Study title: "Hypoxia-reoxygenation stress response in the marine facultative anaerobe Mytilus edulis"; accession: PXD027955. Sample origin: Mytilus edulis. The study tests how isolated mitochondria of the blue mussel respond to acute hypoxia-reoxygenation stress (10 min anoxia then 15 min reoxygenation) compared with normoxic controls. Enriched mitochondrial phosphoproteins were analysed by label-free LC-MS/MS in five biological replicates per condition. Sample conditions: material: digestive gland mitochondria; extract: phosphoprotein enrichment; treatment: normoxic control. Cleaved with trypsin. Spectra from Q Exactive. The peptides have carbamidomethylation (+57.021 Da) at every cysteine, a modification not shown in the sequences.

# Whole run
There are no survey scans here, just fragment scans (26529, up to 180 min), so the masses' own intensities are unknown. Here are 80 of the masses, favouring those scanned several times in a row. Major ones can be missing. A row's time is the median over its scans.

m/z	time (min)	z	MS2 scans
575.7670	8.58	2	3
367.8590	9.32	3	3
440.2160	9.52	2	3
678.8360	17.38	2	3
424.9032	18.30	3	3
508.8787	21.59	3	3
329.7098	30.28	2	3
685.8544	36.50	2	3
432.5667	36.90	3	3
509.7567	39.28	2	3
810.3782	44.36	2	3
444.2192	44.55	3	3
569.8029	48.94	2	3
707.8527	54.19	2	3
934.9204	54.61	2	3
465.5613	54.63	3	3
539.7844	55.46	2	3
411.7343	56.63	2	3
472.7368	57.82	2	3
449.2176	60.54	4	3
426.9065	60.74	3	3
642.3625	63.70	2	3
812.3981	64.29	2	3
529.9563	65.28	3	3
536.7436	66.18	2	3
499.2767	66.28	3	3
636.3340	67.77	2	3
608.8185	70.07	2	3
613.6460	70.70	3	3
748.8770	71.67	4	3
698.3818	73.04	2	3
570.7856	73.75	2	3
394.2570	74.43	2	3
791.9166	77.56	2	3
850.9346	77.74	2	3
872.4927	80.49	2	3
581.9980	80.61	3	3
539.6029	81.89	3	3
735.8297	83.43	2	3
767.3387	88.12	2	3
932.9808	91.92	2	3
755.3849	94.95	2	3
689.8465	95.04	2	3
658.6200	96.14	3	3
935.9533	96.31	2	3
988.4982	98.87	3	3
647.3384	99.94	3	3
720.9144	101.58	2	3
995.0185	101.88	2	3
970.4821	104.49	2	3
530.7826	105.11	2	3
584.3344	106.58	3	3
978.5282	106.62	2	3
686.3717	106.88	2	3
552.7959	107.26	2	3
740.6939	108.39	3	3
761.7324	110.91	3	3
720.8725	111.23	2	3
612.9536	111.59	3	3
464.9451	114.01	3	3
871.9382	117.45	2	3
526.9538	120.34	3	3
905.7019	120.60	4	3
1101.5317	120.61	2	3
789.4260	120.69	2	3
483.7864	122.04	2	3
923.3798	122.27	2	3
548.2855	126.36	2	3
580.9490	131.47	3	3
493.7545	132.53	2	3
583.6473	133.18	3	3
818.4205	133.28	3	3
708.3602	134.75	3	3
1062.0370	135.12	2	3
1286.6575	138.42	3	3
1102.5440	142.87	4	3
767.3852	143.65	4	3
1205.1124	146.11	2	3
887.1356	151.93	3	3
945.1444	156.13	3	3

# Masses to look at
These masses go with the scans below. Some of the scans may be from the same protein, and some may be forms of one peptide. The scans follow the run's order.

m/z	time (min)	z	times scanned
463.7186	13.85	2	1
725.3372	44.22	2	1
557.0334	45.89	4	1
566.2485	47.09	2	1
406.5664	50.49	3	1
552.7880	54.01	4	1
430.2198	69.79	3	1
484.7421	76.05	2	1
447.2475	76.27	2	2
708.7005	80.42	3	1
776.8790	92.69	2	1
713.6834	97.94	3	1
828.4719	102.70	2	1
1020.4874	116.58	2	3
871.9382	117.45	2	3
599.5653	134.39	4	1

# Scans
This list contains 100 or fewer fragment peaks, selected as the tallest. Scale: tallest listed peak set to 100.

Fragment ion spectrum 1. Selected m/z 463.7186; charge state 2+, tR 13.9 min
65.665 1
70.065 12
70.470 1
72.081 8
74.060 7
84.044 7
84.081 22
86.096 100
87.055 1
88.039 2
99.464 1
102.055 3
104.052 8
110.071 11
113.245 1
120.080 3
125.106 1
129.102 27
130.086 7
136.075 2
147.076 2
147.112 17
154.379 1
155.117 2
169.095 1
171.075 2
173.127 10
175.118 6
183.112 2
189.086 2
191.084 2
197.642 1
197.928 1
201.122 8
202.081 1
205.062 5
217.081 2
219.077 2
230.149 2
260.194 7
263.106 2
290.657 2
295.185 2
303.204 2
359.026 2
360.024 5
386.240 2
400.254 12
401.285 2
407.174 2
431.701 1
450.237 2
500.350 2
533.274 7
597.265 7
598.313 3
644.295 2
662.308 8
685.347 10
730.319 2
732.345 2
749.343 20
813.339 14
Call: LSEM(ox)M(ox)GVK - high, 99%
Source protein: Mitochondria-eating protein (MEDL_34499, A0A8S3SQH1)
Assignments:
72.081: immonium V
84.044: immonium E-H2O
84.081: immonium K-NH3
86.096: immonium L/I
102.055: immonium E
104.052: immonium M
129.102: y1-H2O
130.086: y1-NH3
147.112: y1
173.127: a2
183.112: b2-H2O
189.086: int. SE-CO
201.122: b2
205.062: int. M(ox)G
217.081: int. SE
303.204: y3
386.240: y4-CH4SO
407.174: y7^2
450.237: y4
533.274: y5-CH4SO
597.265: y5
662.308: y6-CH4SO
749.343: y7-CH4SO
813.339: y7

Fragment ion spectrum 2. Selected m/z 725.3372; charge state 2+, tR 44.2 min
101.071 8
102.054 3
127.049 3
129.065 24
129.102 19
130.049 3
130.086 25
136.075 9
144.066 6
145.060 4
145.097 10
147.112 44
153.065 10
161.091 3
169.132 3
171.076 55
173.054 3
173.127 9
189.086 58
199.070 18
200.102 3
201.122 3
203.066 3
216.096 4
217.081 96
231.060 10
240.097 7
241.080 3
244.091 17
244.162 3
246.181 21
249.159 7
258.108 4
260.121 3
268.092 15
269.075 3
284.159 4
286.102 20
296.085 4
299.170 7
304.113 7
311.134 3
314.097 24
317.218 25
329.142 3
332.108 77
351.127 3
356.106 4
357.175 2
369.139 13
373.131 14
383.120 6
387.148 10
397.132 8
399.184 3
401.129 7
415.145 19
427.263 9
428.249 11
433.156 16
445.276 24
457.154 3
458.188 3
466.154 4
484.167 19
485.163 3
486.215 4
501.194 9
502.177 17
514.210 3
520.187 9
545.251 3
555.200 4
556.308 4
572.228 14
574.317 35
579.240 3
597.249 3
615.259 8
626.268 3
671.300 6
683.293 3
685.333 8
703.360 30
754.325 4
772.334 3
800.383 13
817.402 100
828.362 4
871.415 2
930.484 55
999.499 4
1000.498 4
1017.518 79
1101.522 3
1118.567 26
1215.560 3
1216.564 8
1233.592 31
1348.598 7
Call: TDDTSLNEEQAVK - high, 99%
Source protein: Mitochondria-eating protein (MEDL_34499, A0A8S3SQH1)
Assignments:
101.071: immonium Q
102.054: immonium E
129.102: y1-H2O
130.086: y1-NH3
147.112: y1
173.127: int. SL-CO
189.086: a2
199.070: b2-H2O
200.102: int. QA
201.122: int. SL
203.066: int. DD-CO
216.096: int. NE-CO
217.081: b2
231.060: int. DD
240.097: int. EQ-H2O
244.091: int. NE
246.181: y2
258.108: int. EQ
299.170: int. QAV
304.113: a3
311.134: int. EQA-H2O
314.097: b3-H2O
317.218: y3
329.142: int. EQA
332.108: b3
357.175: int. LNE
369.139: int. EEQ-H2O
373.131: int. NEE
387.148: int. EEQ
415.145: b4-H2O
427.263: y4-H2O
428.249: y4-NH3
433.156: b4
445.276: y4
458.188: int. EEQA
486.215: int. LNEE
501.194: int. NEEQ
502.177: b5-H2O
520.187: b5
556.308: y5-H2O
574.317: y5
615.259: b6-H2O
703.360: y6
800.383: y7-NH3
817.402: y7
930.484: y8
999.499: y9-H2O
1000.498: y9-NH3
1017.518: y9
1118.567: y10
1216.564: y11-NH3
1233.592: y11

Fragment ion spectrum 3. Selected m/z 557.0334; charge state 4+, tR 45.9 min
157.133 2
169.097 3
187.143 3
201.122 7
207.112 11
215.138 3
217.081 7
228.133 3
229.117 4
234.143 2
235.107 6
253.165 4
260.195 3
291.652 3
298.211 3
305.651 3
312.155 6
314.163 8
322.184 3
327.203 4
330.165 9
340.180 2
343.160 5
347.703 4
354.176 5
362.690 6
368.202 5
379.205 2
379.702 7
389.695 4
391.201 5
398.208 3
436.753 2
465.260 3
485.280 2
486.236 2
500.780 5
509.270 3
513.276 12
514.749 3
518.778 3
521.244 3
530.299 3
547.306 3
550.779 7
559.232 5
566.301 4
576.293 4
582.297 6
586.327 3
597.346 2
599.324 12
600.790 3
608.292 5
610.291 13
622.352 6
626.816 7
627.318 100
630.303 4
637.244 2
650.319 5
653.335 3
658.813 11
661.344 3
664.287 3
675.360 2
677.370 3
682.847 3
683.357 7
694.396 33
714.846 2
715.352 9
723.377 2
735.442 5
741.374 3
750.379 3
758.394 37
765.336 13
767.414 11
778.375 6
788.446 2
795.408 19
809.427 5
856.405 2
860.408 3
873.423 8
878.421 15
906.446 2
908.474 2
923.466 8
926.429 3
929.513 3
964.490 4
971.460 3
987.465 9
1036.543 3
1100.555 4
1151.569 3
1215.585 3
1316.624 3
Call: LRENNPAITDLNDPNRPM(ox)K at M+1 - high, 98%
Source protein: Mitochondria-eating protein (MEDL_34499, A0A8S3SQH1)
Assignments:
169.097: int. PA
187.143: int. IT-CO
201.122: int. DL-CO
215.138: int. IT
217.081: int. TD
228.133: int. LN
229.117: int. DL
253.165: b2-NH3
305.651: b5-NH3^2
312.155: int. ITD-H2O
314.163: b5^2
327.203: y3-CH4SO
330.165: int. ITD
343.160: int. DLN
347.703: y6-CH4SO^2
354.176: b6-NH3^2
362.690: b6^2
368.202: int. PNR
379.702: y6^2
389.695: b7-NH3^2
391.201: y3
398.208: b7^2
485.280: a4
513.276: b4
518.778: y9-CH4SO^2
547.306: y4
550.779: y9^2
576.293: y10-CH4SO^2
597.346: y5-CH4SO
599.324: a5
608.292: y10^2
610.291: b5-NH3
626.816: y11-CH4SO^2
627.318: b5
658.813: y11^2
661.344: y5
683.357: y12-CH4SO^2
694.396: y6-CH4SO
715.352: y12^2
741.374: y6-NH3
758.394: y6
767.414: a7
778.375: b7-NH3
795.408: b7
809.427: y7-CH4SO
873.423: y7
923.466: y8-CH4SO
987.465: y8
1100.555: y9
1215.585: y10
1316.624: y11

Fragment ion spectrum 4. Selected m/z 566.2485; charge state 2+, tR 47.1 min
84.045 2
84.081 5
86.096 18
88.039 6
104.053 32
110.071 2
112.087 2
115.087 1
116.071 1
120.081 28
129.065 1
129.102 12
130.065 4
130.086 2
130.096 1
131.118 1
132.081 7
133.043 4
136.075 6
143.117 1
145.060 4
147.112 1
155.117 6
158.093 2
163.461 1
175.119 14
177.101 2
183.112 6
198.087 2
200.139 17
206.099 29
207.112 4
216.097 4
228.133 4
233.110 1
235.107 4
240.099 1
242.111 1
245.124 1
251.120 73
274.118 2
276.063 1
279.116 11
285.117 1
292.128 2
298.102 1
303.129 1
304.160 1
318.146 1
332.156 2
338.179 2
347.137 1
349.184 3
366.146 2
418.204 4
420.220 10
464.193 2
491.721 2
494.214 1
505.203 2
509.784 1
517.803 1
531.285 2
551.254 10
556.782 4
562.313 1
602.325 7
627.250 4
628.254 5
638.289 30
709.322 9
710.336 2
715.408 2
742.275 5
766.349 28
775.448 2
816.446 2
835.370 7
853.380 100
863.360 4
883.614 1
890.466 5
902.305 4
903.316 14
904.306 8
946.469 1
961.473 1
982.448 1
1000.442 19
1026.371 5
Call: MFSGASMASSR - high, 99%
Source protein: Protein HID1,Mitochondrial dicarboxylate carrier,Mitochondrial dicarboxylate transporter (MEDL_43904, A0A8S3TBQ1)
Assignments:
104.053: immonium M
112.087: immonium R-NH3
120.081: immonium F
129.065: int. GA
145.060: int. SG
158.093: y1-NH3
175.119: y1
198.087: int. SGA-H2O
207.112: int. FS-CO
216.097: int. SGA
235.107: int. FS
245.124: y2-NH3
251.120: a2
274.118: int. FSG-H2O
279.116: b2
292.128: int. FSG
303.129: int. SGAS
332.156: y3-NH3
347.137: int. GASM
349.184: y3
366.146: b3
420.220: y4
491.721: y10-H2O^2
494.214: b5
551.254: y5
638.289: y6
709.322: y7
766.349: y8
835.370: y9-H2O
853.380: y9
982.448: y10-H2O
1000.442: y10
Another precursor seems to contribute: NLCDYCER (2+, m/z 565.22): b2 228.133, y2 304.160, y3 464.193, y4 627.250, y5 742.275, y6 902.305

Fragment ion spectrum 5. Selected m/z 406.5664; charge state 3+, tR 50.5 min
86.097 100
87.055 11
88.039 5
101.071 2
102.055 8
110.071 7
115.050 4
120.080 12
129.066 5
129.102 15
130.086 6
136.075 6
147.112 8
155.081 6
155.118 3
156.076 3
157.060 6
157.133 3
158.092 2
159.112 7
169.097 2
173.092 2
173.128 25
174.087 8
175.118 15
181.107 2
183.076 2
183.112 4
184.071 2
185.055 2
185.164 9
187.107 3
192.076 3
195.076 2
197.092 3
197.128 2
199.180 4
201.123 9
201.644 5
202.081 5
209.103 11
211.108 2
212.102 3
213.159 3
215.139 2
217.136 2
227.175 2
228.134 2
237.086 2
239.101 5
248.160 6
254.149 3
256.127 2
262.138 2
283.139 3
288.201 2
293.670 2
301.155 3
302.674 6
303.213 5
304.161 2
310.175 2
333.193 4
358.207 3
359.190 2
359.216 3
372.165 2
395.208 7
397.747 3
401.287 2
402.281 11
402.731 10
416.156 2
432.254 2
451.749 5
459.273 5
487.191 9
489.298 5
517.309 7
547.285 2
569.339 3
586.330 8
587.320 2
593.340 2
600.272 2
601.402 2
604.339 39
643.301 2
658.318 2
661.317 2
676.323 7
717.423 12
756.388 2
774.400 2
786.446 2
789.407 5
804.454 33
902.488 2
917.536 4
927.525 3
Call: NSVISISDVKR - high, 99%
Source protein: Neuferricin,Neuferricin homolog (MEDL_1894, A0A8S3PXI8)
Assignments:
86.097: immonium L/I
87.055: a1
88.039: immonium D
158.092: y1-NH3
159.112: int. SV-CO
169.097: int. SV-H2O
173.128: int. IS-CO
174.087: a2
175.118: y1
183.112: int. IS-H2O
184.071: b2-H2O
185.055: b2-NH3
185.164: int. VI-CO
187.107: int. SV
201.123: int. IS
201.644: y3^2
202.081: b2
213.159: int. VI
283.139: b3-H2O
293.670: y5-H2O^2
302.674: y5^2
303.213: y2
359.216: y6^2
402.281: y3
402.731: y7^2
459.273: y8^2
517.309: y4
586.330: y5-H2O
604.339: y5
717.423: y6
786.446: y7-H2O
804.454: y7
917.536: y8

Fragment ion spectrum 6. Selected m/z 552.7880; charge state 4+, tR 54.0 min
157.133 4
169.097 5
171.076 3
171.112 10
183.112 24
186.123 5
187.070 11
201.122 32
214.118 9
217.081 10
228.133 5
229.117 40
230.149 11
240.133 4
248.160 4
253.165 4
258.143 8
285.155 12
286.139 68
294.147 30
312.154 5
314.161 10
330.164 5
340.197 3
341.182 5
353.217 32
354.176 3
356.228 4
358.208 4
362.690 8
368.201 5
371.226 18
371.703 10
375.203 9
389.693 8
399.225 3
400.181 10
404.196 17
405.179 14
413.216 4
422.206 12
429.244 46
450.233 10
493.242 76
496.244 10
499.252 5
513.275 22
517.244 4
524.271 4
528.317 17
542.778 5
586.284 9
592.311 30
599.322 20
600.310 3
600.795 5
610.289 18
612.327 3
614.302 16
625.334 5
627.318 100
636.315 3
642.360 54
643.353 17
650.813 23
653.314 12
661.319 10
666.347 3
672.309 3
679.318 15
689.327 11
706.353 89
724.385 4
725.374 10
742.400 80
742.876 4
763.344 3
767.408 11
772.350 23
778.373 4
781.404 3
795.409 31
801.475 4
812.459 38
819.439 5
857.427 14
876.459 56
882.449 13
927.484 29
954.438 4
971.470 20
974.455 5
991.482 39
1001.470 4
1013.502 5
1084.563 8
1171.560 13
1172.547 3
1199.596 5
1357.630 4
Call: LRENNPAITDLNDPNRPMK - fairly high, 90%
Source protein: Mitochondria-eating protein (MEDL_34499, A0A8S3SQH1)
Assignments:
253.165: b2-NH3
312.154: int. ITD-H2O
314.161: b5^2
330.164: int. ITD
354.176: b6-NH3^2
362.690: b6^2
368.201: int. PNR
371.703: y6^2
375.203: y3
389.693: b7-NH3^2
496.244: b4-NH3
513.275: b4
542.778: y9^2
599.322: a5
610.289: b5-NH3
627.318: b5
650.813: y11^2
706.353: b6-H2O
725.374: y6-NH3
742.400: y6
742.876: y13^2
767.408: a7
778.373: b7-NH3
795.409: b7
857.427: y7
954.438: y8-NH3
971.470: y8
1084.563: y9

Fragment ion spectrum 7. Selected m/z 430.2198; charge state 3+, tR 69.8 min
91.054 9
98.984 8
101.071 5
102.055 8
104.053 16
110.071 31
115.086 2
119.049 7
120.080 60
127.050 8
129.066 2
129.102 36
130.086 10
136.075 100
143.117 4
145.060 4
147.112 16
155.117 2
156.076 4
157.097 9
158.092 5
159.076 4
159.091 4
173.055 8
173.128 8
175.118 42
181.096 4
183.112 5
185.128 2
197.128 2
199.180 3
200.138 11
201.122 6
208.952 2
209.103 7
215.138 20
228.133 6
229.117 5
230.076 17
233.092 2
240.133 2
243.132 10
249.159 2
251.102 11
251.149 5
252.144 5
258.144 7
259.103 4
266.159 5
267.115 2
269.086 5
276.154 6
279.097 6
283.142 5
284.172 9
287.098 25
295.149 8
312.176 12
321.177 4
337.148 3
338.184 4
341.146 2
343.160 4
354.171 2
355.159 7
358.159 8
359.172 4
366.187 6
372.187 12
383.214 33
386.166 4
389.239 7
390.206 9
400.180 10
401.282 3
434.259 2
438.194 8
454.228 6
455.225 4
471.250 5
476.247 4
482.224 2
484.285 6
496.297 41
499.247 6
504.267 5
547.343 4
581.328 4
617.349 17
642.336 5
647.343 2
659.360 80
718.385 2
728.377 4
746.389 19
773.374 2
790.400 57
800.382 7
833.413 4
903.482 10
Call: VGDNLMYLAHR - high, 99%
Source protein: FDX2 (MEDL_1070, A0A8S3PNU8)
Assignments:
104.053: immonium M
110.071: immonium H
129.102: a2
136.075: immonium Y
145.060: int. GD-CO
157.097: b2
158.092: y1-NH3
173.055: int. GD
175.118: y1
185.128: int. LA
200.138: int. NL-CO
209.103: int. AH
228.133: int. NL
230.076: int. DN
287.098: int. GDN
295.149: y2-NH3
312.176: y2
343.160: int. DNL
359.172: int. NLM
366.187: y3-NH3
383.214: y3
386.166: b4
400.180: int. GDNL
482.224: b5-NH3
496.297: y4
499.247: b5
642.336: y5-NH3
659.360: y5
773.374: y6-NH3
790.400: y6
903.482: y7

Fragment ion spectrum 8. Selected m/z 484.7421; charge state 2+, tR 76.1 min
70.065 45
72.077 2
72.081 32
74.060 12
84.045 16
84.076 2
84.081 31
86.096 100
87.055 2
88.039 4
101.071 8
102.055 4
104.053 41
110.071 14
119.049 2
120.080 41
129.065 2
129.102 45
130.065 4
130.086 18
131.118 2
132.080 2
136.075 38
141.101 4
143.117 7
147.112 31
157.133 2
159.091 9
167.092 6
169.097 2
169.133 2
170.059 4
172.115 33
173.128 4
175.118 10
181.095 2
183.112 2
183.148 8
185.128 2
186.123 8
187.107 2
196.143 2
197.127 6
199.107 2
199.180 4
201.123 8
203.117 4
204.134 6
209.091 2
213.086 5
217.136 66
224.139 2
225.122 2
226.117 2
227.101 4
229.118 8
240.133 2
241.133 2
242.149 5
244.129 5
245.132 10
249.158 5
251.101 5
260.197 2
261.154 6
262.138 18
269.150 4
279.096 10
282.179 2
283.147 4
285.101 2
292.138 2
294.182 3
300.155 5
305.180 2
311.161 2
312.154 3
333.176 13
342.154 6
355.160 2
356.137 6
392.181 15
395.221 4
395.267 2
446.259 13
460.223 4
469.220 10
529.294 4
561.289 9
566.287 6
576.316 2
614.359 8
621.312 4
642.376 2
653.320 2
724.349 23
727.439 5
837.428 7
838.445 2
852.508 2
Call: MLYDLADK - high, 99%
Source protein: FixB (MEDL_53655, A0A8S3U590)
Assignments:
84.081: immonium K-NH3
86.096: immonium L/I
88.039: immonium D
104.053: immonium M
129.102: y1-H2O
130.086: y1-NH3
136.075: immonium Y
147.112: y1
217.136: a2
244.129: y2-H2O
245.132: b2
262.138: y2
300.155: int. DLA
333.176: y3
392.181: int. LYD
446.259: y4
561.289: y5
724.349: y6
837.428: y7

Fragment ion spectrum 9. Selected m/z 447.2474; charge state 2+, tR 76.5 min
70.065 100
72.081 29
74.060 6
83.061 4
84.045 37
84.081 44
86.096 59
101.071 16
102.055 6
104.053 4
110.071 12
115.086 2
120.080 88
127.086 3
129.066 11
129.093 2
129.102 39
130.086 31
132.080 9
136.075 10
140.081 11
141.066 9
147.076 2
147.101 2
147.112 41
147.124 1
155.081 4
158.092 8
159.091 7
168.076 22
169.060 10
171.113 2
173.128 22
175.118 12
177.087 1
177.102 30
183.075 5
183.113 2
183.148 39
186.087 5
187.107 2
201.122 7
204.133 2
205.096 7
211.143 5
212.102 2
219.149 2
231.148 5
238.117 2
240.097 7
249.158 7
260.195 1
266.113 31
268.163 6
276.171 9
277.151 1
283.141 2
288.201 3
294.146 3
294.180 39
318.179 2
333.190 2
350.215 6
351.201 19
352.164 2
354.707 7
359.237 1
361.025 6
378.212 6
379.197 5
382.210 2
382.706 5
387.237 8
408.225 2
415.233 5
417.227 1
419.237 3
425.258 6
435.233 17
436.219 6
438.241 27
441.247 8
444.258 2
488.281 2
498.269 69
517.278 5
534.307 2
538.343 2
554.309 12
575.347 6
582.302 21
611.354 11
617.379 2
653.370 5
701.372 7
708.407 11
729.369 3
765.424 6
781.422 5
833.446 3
Call: QGPIGFFK - high, 99%
Source protein: Protein HID1,Mitochondrial dicarboxylate carrier,Mitochondrial dicarboxylate transporter (MEDL_43904, A0A8S3TBQ1)
Assignments:
70.065: immonium P
84.045: immonium Q-NH3
84.081: immonium K-NH3
86.096: immonium L/I
101.071: a1
120.080: immonium F
127.086: int. GP-CO
129.102: y1-H2O
130.086: y1-NH3
147.112: y1
155.081: int. GP
158.092: a2
168.076: b2-H2O
169.060: b2-NH3
171.113: int. IG
177.102: int. GF-CO
183.148: int. PI-CO
186.087: b2
205.096: int. GF
211.143: int. PI
266.113: b3-NH3
268.163: int. GPI
276.171: y2-H2O
277.151: y2-NH3
283.141: b3
294.180: y2
318.179: int. IGF
352.164: int. GFF
354.707: y6^2
378.212: b4-H2O
379.197: b4-NH3
415.233: int. PIGF
435.233: b5-H2O
436.219: b5-NH3
438.241: parent-H2O^2
441.247: y3
498.269: y4
582.302: b6-H2O
611.354: y5
708.407: y6
729.369: b7-H2O
765.424: y7

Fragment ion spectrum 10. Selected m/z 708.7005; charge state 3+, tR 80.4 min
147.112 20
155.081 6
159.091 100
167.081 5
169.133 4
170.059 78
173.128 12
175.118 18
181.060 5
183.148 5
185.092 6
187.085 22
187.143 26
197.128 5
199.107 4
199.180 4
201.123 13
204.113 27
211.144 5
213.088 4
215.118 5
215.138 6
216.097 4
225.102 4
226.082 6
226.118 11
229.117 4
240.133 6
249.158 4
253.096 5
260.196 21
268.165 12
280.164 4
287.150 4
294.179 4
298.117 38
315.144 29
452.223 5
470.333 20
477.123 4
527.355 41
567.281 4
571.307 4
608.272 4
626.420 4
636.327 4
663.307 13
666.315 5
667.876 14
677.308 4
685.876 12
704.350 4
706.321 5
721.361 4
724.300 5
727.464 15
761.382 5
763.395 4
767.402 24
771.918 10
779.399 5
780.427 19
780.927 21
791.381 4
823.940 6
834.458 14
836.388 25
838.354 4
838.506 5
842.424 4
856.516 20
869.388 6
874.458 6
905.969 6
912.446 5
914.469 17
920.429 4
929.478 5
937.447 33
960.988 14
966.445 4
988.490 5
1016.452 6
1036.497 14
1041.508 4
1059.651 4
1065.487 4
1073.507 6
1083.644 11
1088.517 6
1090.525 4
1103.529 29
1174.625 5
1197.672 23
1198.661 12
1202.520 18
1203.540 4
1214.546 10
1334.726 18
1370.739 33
Call: WQYSPQHNNIETVGPLIK - high, 99%
Source protein: FixB (MEDL_53655, A0A8S3U590)
Assignments:
147.112: y1
159.091: immonium W
187.143: y3^2
260.196: y2
268.165: int. GPL
287.150: a2
298.117: b2-NH3
315.144: b2
470.333: y4
527.355: y5
626.420: y6
667.876: y12^2
727.464: y7
771.918: y14-NH3^2
780.427: y14^2
780.927: y14^2 iso1
823.940: y15^2
838.506: y8-H2O
856.516: y8
960.988: y17-NH3^2
1083.644: y10
1197.672: y11
1334.726: y12

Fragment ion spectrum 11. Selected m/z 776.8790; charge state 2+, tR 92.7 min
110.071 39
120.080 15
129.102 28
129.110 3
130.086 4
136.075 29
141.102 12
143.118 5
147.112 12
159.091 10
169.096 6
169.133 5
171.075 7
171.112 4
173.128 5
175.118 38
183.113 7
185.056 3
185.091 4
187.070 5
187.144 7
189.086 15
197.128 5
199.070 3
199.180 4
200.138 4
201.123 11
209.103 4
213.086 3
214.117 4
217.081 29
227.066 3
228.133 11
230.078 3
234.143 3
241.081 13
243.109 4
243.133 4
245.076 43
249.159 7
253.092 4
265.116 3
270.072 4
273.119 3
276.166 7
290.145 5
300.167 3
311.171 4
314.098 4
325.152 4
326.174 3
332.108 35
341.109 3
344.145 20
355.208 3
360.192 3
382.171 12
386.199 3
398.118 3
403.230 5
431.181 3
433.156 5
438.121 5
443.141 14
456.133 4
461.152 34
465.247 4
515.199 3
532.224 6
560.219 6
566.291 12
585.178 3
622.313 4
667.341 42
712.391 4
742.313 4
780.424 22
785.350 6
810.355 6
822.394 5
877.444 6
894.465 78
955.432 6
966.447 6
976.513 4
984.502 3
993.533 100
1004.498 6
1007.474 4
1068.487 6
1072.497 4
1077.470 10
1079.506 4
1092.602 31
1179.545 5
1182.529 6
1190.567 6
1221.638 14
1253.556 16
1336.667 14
Call: SEDEVVNITYIDR - high, 99%
Source protein: FDX2 (MEDL_1070, A0A8S3PNU8)
Assignments:
136.075: immonium Y
175.118: y1
189.086: a2
199.070: b2-H2O
200.138: int. NI-CO
214.117: int. VN
217.081: b2
227.066: int. ED-H2O
228.133: int. NI
245.076: int. ED
265.116: int. TY
273.119: y2-NH3
290.145: y2
314.098: b3-H2O
332.108: b3
344.145: int. DEV
386.199: y3-NH3
403.230: y3
433.156: a4
443.141: b4-H2O
461.152: b4
532.224: a5
560.219: b5
566.291: y4
667.341: y5
780.424: y6
877.444: y7-NH3
894.465: y7
976.513: y8-NH3
993.533: y8
1092.602: y9
1221.638: y10
1336.667: y11

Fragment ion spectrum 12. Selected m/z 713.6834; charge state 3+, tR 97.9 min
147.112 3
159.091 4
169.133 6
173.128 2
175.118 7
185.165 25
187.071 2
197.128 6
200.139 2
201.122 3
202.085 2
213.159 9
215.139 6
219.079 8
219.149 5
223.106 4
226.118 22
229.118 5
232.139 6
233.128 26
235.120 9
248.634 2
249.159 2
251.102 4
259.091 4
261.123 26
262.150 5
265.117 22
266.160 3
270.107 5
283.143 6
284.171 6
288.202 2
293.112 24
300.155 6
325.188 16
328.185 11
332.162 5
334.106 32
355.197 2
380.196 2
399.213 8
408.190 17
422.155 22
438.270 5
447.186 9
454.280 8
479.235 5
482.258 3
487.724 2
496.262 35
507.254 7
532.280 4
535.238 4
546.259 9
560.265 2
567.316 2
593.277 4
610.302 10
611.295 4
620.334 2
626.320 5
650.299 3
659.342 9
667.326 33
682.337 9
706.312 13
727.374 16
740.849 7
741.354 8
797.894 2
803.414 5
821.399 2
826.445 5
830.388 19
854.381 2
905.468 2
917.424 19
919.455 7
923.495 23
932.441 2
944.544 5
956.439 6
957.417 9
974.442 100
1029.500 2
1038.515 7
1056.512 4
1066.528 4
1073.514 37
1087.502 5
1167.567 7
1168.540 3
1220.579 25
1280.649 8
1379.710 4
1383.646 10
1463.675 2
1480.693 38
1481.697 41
Call: VLDAM(ox)LPYFVGSYGNPHSR - high, 99%
Source protein: cysteine desulfurase (MEDL_41806, A0A8S3T4Y5)
Assignments:
175.118: y1
185.165: a2
187.071: int. DA
201.122: int. LD-CO
213.159: b2
219.079: int. AM(ox)
223.106: int. SY-CO
229.118: int. LD
233.128: int. PY-CO
235.120: int. PH
248.634: y4^2
251.102: int. SY
261.123: int. PY
262.150: y2
300.155: int. LDA
328.185: b3
332.162: int. AM(ox)L
334.106: int. DAM(ox)
399.213: y3
408.190: int. PYF
479.235: y4-NH3
482.258: b5-CH4SO
487.724: y9^2
496.262: y4
546.259: b5
593.277: y5-NH3
610.302: y5
650.299: y6-NH3
659.342: b6
667.326: y6
740.849: y13^2
741.354: y13^2 iso1
830.388: y7
917.424: y8
919.455: b8
956.439: y9-H2O
957.417: y9-NH3
974.442: y9
1066.528: b9
1073.514: y10
1220.579: y11
1383.646: y12
1463.675: y13-NH3
1480.693: y13
1481.697: y13 iso1

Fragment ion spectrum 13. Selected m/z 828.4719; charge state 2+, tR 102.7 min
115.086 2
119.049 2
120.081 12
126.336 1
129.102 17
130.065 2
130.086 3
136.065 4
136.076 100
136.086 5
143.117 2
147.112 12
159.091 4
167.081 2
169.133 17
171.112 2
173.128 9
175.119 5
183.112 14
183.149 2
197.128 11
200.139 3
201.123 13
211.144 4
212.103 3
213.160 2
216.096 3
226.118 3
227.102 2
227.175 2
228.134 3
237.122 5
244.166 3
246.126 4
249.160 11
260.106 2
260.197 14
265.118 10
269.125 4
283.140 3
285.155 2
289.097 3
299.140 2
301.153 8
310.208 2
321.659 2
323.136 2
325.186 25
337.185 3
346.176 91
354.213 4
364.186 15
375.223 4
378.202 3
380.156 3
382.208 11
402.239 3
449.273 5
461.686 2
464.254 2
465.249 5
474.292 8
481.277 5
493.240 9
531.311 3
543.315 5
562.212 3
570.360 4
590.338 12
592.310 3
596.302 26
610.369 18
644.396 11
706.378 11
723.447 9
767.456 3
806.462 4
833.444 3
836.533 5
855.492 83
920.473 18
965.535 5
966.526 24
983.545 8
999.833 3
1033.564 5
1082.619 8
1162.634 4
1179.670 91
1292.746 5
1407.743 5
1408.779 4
Call: VTYLPVQPNGIVDLK - high, 99%
Source protein: cysteine desulfurase (MEDL_41806, A0A8S3T4Y5)
Assignments:
129.102: y1-H2O
130.086: y1-NH3
136.076: immonium Y
143.117: int. GI-CO
147.112: y1
169.133: int. PV-CO
171.112: int. GI
173.128: a2
183.112: b2-H2O
183.149: int. LP-CO
197.128: int. PV
200.139: int. VQ-CO
201.123: b2
211.144: int. LP
212.103: int. PN
213.160: int. IV
226.118: int. QP
228.134: int. VQ
237.122: int. TY-CO
260.197: y2
265.118: int. TY
269.125: int. PNG
285.155: int. NGI
325.186: int. PVQ
346.176: b3-H2O
364.186: b3
375.223: y3
378.202: int. TYL
382.208: int. PNGI
474.292: y4
481.277: int. PNGIV
590.338: y11^2
596.302: int. PNGIVD
644.396: y6
855.492: y8
965.535: y9-H2O
966.526: y9-NH3
983.545: y9
1082.619: y10
1162.634: y11-NH3
1179.670: y11
1292.746: y12

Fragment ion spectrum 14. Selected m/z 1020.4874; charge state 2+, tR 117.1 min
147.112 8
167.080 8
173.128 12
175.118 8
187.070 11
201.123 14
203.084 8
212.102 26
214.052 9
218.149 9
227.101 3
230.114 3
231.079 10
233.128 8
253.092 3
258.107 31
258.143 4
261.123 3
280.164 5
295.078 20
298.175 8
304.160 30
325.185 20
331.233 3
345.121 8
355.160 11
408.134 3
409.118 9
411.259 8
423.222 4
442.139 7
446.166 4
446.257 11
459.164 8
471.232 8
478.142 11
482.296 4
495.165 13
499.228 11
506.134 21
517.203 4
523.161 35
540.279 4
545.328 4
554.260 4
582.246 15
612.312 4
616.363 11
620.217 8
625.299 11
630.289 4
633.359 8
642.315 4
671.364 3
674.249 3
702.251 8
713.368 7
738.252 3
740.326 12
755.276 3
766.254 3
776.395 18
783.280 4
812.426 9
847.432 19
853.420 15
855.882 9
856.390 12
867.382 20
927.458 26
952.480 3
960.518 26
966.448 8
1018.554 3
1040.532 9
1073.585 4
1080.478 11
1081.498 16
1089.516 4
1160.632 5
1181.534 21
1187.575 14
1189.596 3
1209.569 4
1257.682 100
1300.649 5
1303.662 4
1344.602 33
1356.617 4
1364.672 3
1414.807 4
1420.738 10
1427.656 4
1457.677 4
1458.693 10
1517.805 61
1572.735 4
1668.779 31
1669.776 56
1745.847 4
Call: M(ox)M(ox)NNPYPSILACAVDIAK - high, 99%
Source protein: Protein HID1,Mitochondrial dicarboxylate carrier,Mitochondrial dicarboxylate transporter (MEDL_43904, A0A8S3TBQ1)
Assignments:
147.112: y1
201.123: y2-NH3
218.149: y2
231.079: b2-CH4SO
280.164: int. PSI-H2O
295.078: b2
298.175: int. PSI
331.233: y3
345.121: b3-CH4SO
409.118: b3
411.259: int. PSIL
446.166: int. CAVD
446.257: y4
459.164: b4-CH4SO
482.296: int. PSILA
495.165: a4
506.134: b4-NH3
523.161: b4
545.328: y5
616.363: y6
620.217: b5
766.254: b6-NH3
776.395: y7
783.280: b6
847.432: y8
960.518: y9
1073.585: y10
1160.632: y11
1257.682: y12
1420.738: y13
1517.805: y14

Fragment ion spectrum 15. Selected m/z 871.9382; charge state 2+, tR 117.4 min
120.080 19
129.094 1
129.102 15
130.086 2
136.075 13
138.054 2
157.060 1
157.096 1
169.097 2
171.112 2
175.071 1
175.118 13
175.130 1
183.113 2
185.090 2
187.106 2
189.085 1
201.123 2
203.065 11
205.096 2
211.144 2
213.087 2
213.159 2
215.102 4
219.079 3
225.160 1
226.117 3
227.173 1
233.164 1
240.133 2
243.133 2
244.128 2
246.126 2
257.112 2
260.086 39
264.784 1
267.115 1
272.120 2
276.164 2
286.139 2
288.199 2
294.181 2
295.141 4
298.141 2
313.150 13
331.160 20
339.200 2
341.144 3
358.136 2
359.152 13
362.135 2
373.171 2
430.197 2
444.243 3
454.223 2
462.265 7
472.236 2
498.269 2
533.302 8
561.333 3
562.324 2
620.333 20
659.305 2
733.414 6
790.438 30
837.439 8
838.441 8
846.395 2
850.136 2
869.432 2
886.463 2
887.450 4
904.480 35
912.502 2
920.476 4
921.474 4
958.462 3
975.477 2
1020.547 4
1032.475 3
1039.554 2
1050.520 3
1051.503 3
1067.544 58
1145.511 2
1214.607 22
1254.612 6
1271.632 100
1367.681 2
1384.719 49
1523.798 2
Call: SDGVLGFYNGLSASVTR - high, 99%
Source protein: Protein HID1,Mitochondrial dicarboxylate carrier,Mitochondrial dicarboxylate transporter (MEDL_43904, A0A8S3TBQ1)
Assignments:
120.080: immonium F
129.102: int. GV-CO
136.075: immonium Y
157.096: int. GV
169.097: int. SV-H2O
171.112: int. LG
175.071: a2
175.118: y1
183.113: int. LS-H2O
187.106: int. SV
201.123: int. LS
203.065: b2
205.096: int. GF
213.159: int. VL
260.086: b3
272.120: int. DGV
276.164: y2
331.160: a4
341.144: b4-H2O
359.152: b4
444.243: a5
454.223: b5-H2O
462.265: y4
472.236: b5
533.302: y5
620.333: y6
733.414: y7
790.438: y8
886.463: y9-H2O
887.450: y9-NH3
904.480: y9
1050.520: y10-NH3
1067.544: y10
1214.607: y11
1254.612: y12-NH3
1271.632: y12
1367.681: y13-NH3
1384.719: y13

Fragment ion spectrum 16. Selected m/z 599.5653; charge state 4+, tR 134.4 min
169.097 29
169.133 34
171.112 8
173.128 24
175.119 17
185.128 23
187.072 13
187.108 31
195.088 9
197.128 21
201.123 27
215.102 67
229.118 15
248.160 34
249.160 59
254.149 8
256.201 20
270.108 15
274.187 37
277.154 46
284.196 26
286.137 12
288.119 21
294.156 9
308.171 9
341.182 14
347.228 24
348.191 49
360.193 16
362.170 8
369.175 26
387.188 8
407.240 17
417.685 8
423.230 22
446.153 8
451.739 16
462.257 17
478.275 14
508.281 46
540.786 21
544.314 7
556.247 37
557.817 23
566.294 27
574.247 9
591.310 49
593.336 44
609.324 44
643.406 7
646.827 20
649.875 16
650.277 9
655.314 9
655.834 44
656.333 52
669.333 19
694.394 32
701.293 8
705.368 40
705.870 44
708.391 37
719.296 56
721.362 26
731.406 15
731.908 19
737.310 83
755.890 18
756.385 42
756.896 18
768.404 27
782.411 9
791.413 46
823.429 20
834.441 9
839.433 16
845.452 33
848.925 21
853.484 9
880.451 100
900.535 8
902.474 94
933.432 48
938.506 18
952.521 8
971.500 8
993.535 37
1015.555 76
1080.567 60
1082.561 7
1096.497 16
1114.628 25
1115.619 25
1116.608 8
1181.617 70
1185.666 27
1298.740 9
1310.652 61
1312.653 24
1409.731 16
Call: YKGEN(deam)GSPVYLAVLGHVFDVTK at M+1 - fairly high, 90%
Source protein: Neuferricin,Neuferricin homolog (MEDL_1894, A0A8S3PXI8)
Assignments:
248.160: y2
284.196: int. LAV
294.156: int. GHV
308.171: int. LGH
341.182: int. GSPV
347.228: y3
348.191: int. YLA
360.193: int. PVY
362.170: int. VFD
407.240: int. VLGH
417.685: b8^2
423.230: y7^2
451.739: y8^2
462.257: y4
508.281: y9^2
544.314: int. PVYLA
557.817: y10^2
591.310: y5-H2O
593.336: y11^2
609.324: y5
649.875: y12^2
650.277: b6
708.391: y6
719.296: b7-H2O
731.406: y13^2
731.908: y13^2 iso1
737.310: b7
845.452: y7
902.474: y8
933.432: b9
1015.555: y9
1096.497: b10
1114.628: y10
1185.666: y11
1298.740: y12

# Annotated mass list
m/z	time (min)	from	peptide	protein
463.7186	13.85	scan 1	LSEM(ox)M(ox)GVK	Mitochondria-eating protein (A0A8S3SQH1)
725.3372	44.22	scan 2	TDDTSLNEEQAVK	Mitochondria-eating protein (A0A8S3SQH1)
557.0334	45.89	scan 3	LRENNPAITDLNDPNRPM(ox)K at M+1	Mitochondria-eating protein (A0A8S3SQH1)
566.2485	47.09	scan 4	MFSGASMASSR	Protein HID1,Mitochondrial dicarboxylate carrier,Mitochondrial dicarboxylate transporter (A0A8S3TBQ1)
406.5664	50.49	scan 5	NSVISISDVKR	Neuferricin,Neuferricin homolog (A0A8S3PXI8)
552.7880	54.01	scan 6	LRENNPAITDLNDPNRPMK	Mitochondria-eating protein (A0A8S3SQH1)
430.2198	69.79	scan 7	VGDNLMYLAHR	FDX2 (A0A8S3PNU8)
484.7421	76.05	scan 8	MLYDLADK	FixB (A0A8S3U590)
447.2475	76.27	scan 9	QGPIGFFK	Protein HID1,Mitochondrial dicarboxylate carrier,Mitochondrial dicarboxylate transporter (A0A8S3TBQ1)
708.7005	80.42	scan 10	WQYSPQHNNIETVGPLIK	FixB (A0A8S3U590)
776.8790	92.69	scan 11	SEDEVVNITYIDR	FDX2 (A0A8S3PNU8)
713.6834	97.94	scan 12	VLDAM(ox)LPYFVGSYGNPHSR	cysteine desulfurase (A0A8S3T4Y5)
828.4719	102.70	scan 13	VTYLPVQPNGIVDLK	cysteine desulfurase (A0A8S3T4Y5)
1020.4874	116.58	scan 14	M(ox)M(ox)NNPYPSILACAVDIAK	Protein HID1,Mitochondrial dicarboxylate carrier,Mitochondrial dicarboxylate transporter (A0A8S3TBQ1)
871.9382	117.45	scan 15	SDGVLGFYNGLSASVTR	Protein HID1,Mitochondrial dicarboxylate carrier,Mitochondrial dicarboxylate transporter (A0A8S3TBQ1)
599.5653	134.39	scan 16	YKGEN(deam)GSPVYLAVLGHVFDVTK at M+1	Neuferricin,Neuferricin homolog (A0A8S3PXI8)

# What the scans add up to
- Scans 1, 2, 3 and 6: 3 peptides of Mitochondria-eating protein (MEDL_34499, A0A8S3SQH1). These scans cover residues 181-207 and 232-244 of its 398 residues.
- Scans 4, 9, 14 and 15: 4 peptides of Protein HID1,Mitochondrial dicarboxylate carrier,Mitochondrial dicarboxylate transporter (MEDL_43904, A0A8S3TBQ1). These scans cover residues 56-72, 161-171 and 228-253 of its 1084 residues.
- Scans 5 and 16: 2 peptides of Neuferricin,Neuferricin homolog (MEDL_1894, A0A8S3PXI8). These scans cover residues 44-54 and 69-90 of its 285 residues.
- Scans 7 and 11: 2 peptides of FDX2 (MEDL_1070, A0A8S3PNU8). These scans cover residues 30-42 and 53-63 of its 150 residues.
- Scans 8 and 10: 2 peptides of FixB (MEDL_53655, A0A8S3U590). These scans cover residues 219-226 and 303-320 of its 417 residues.
- Scans 12 and 13: 2 peptides of cysteine desulfurase (MEDL_41806, A0A8S3T4Y5). These scans cover residues 75-93 and 175-189 of its 439 residues.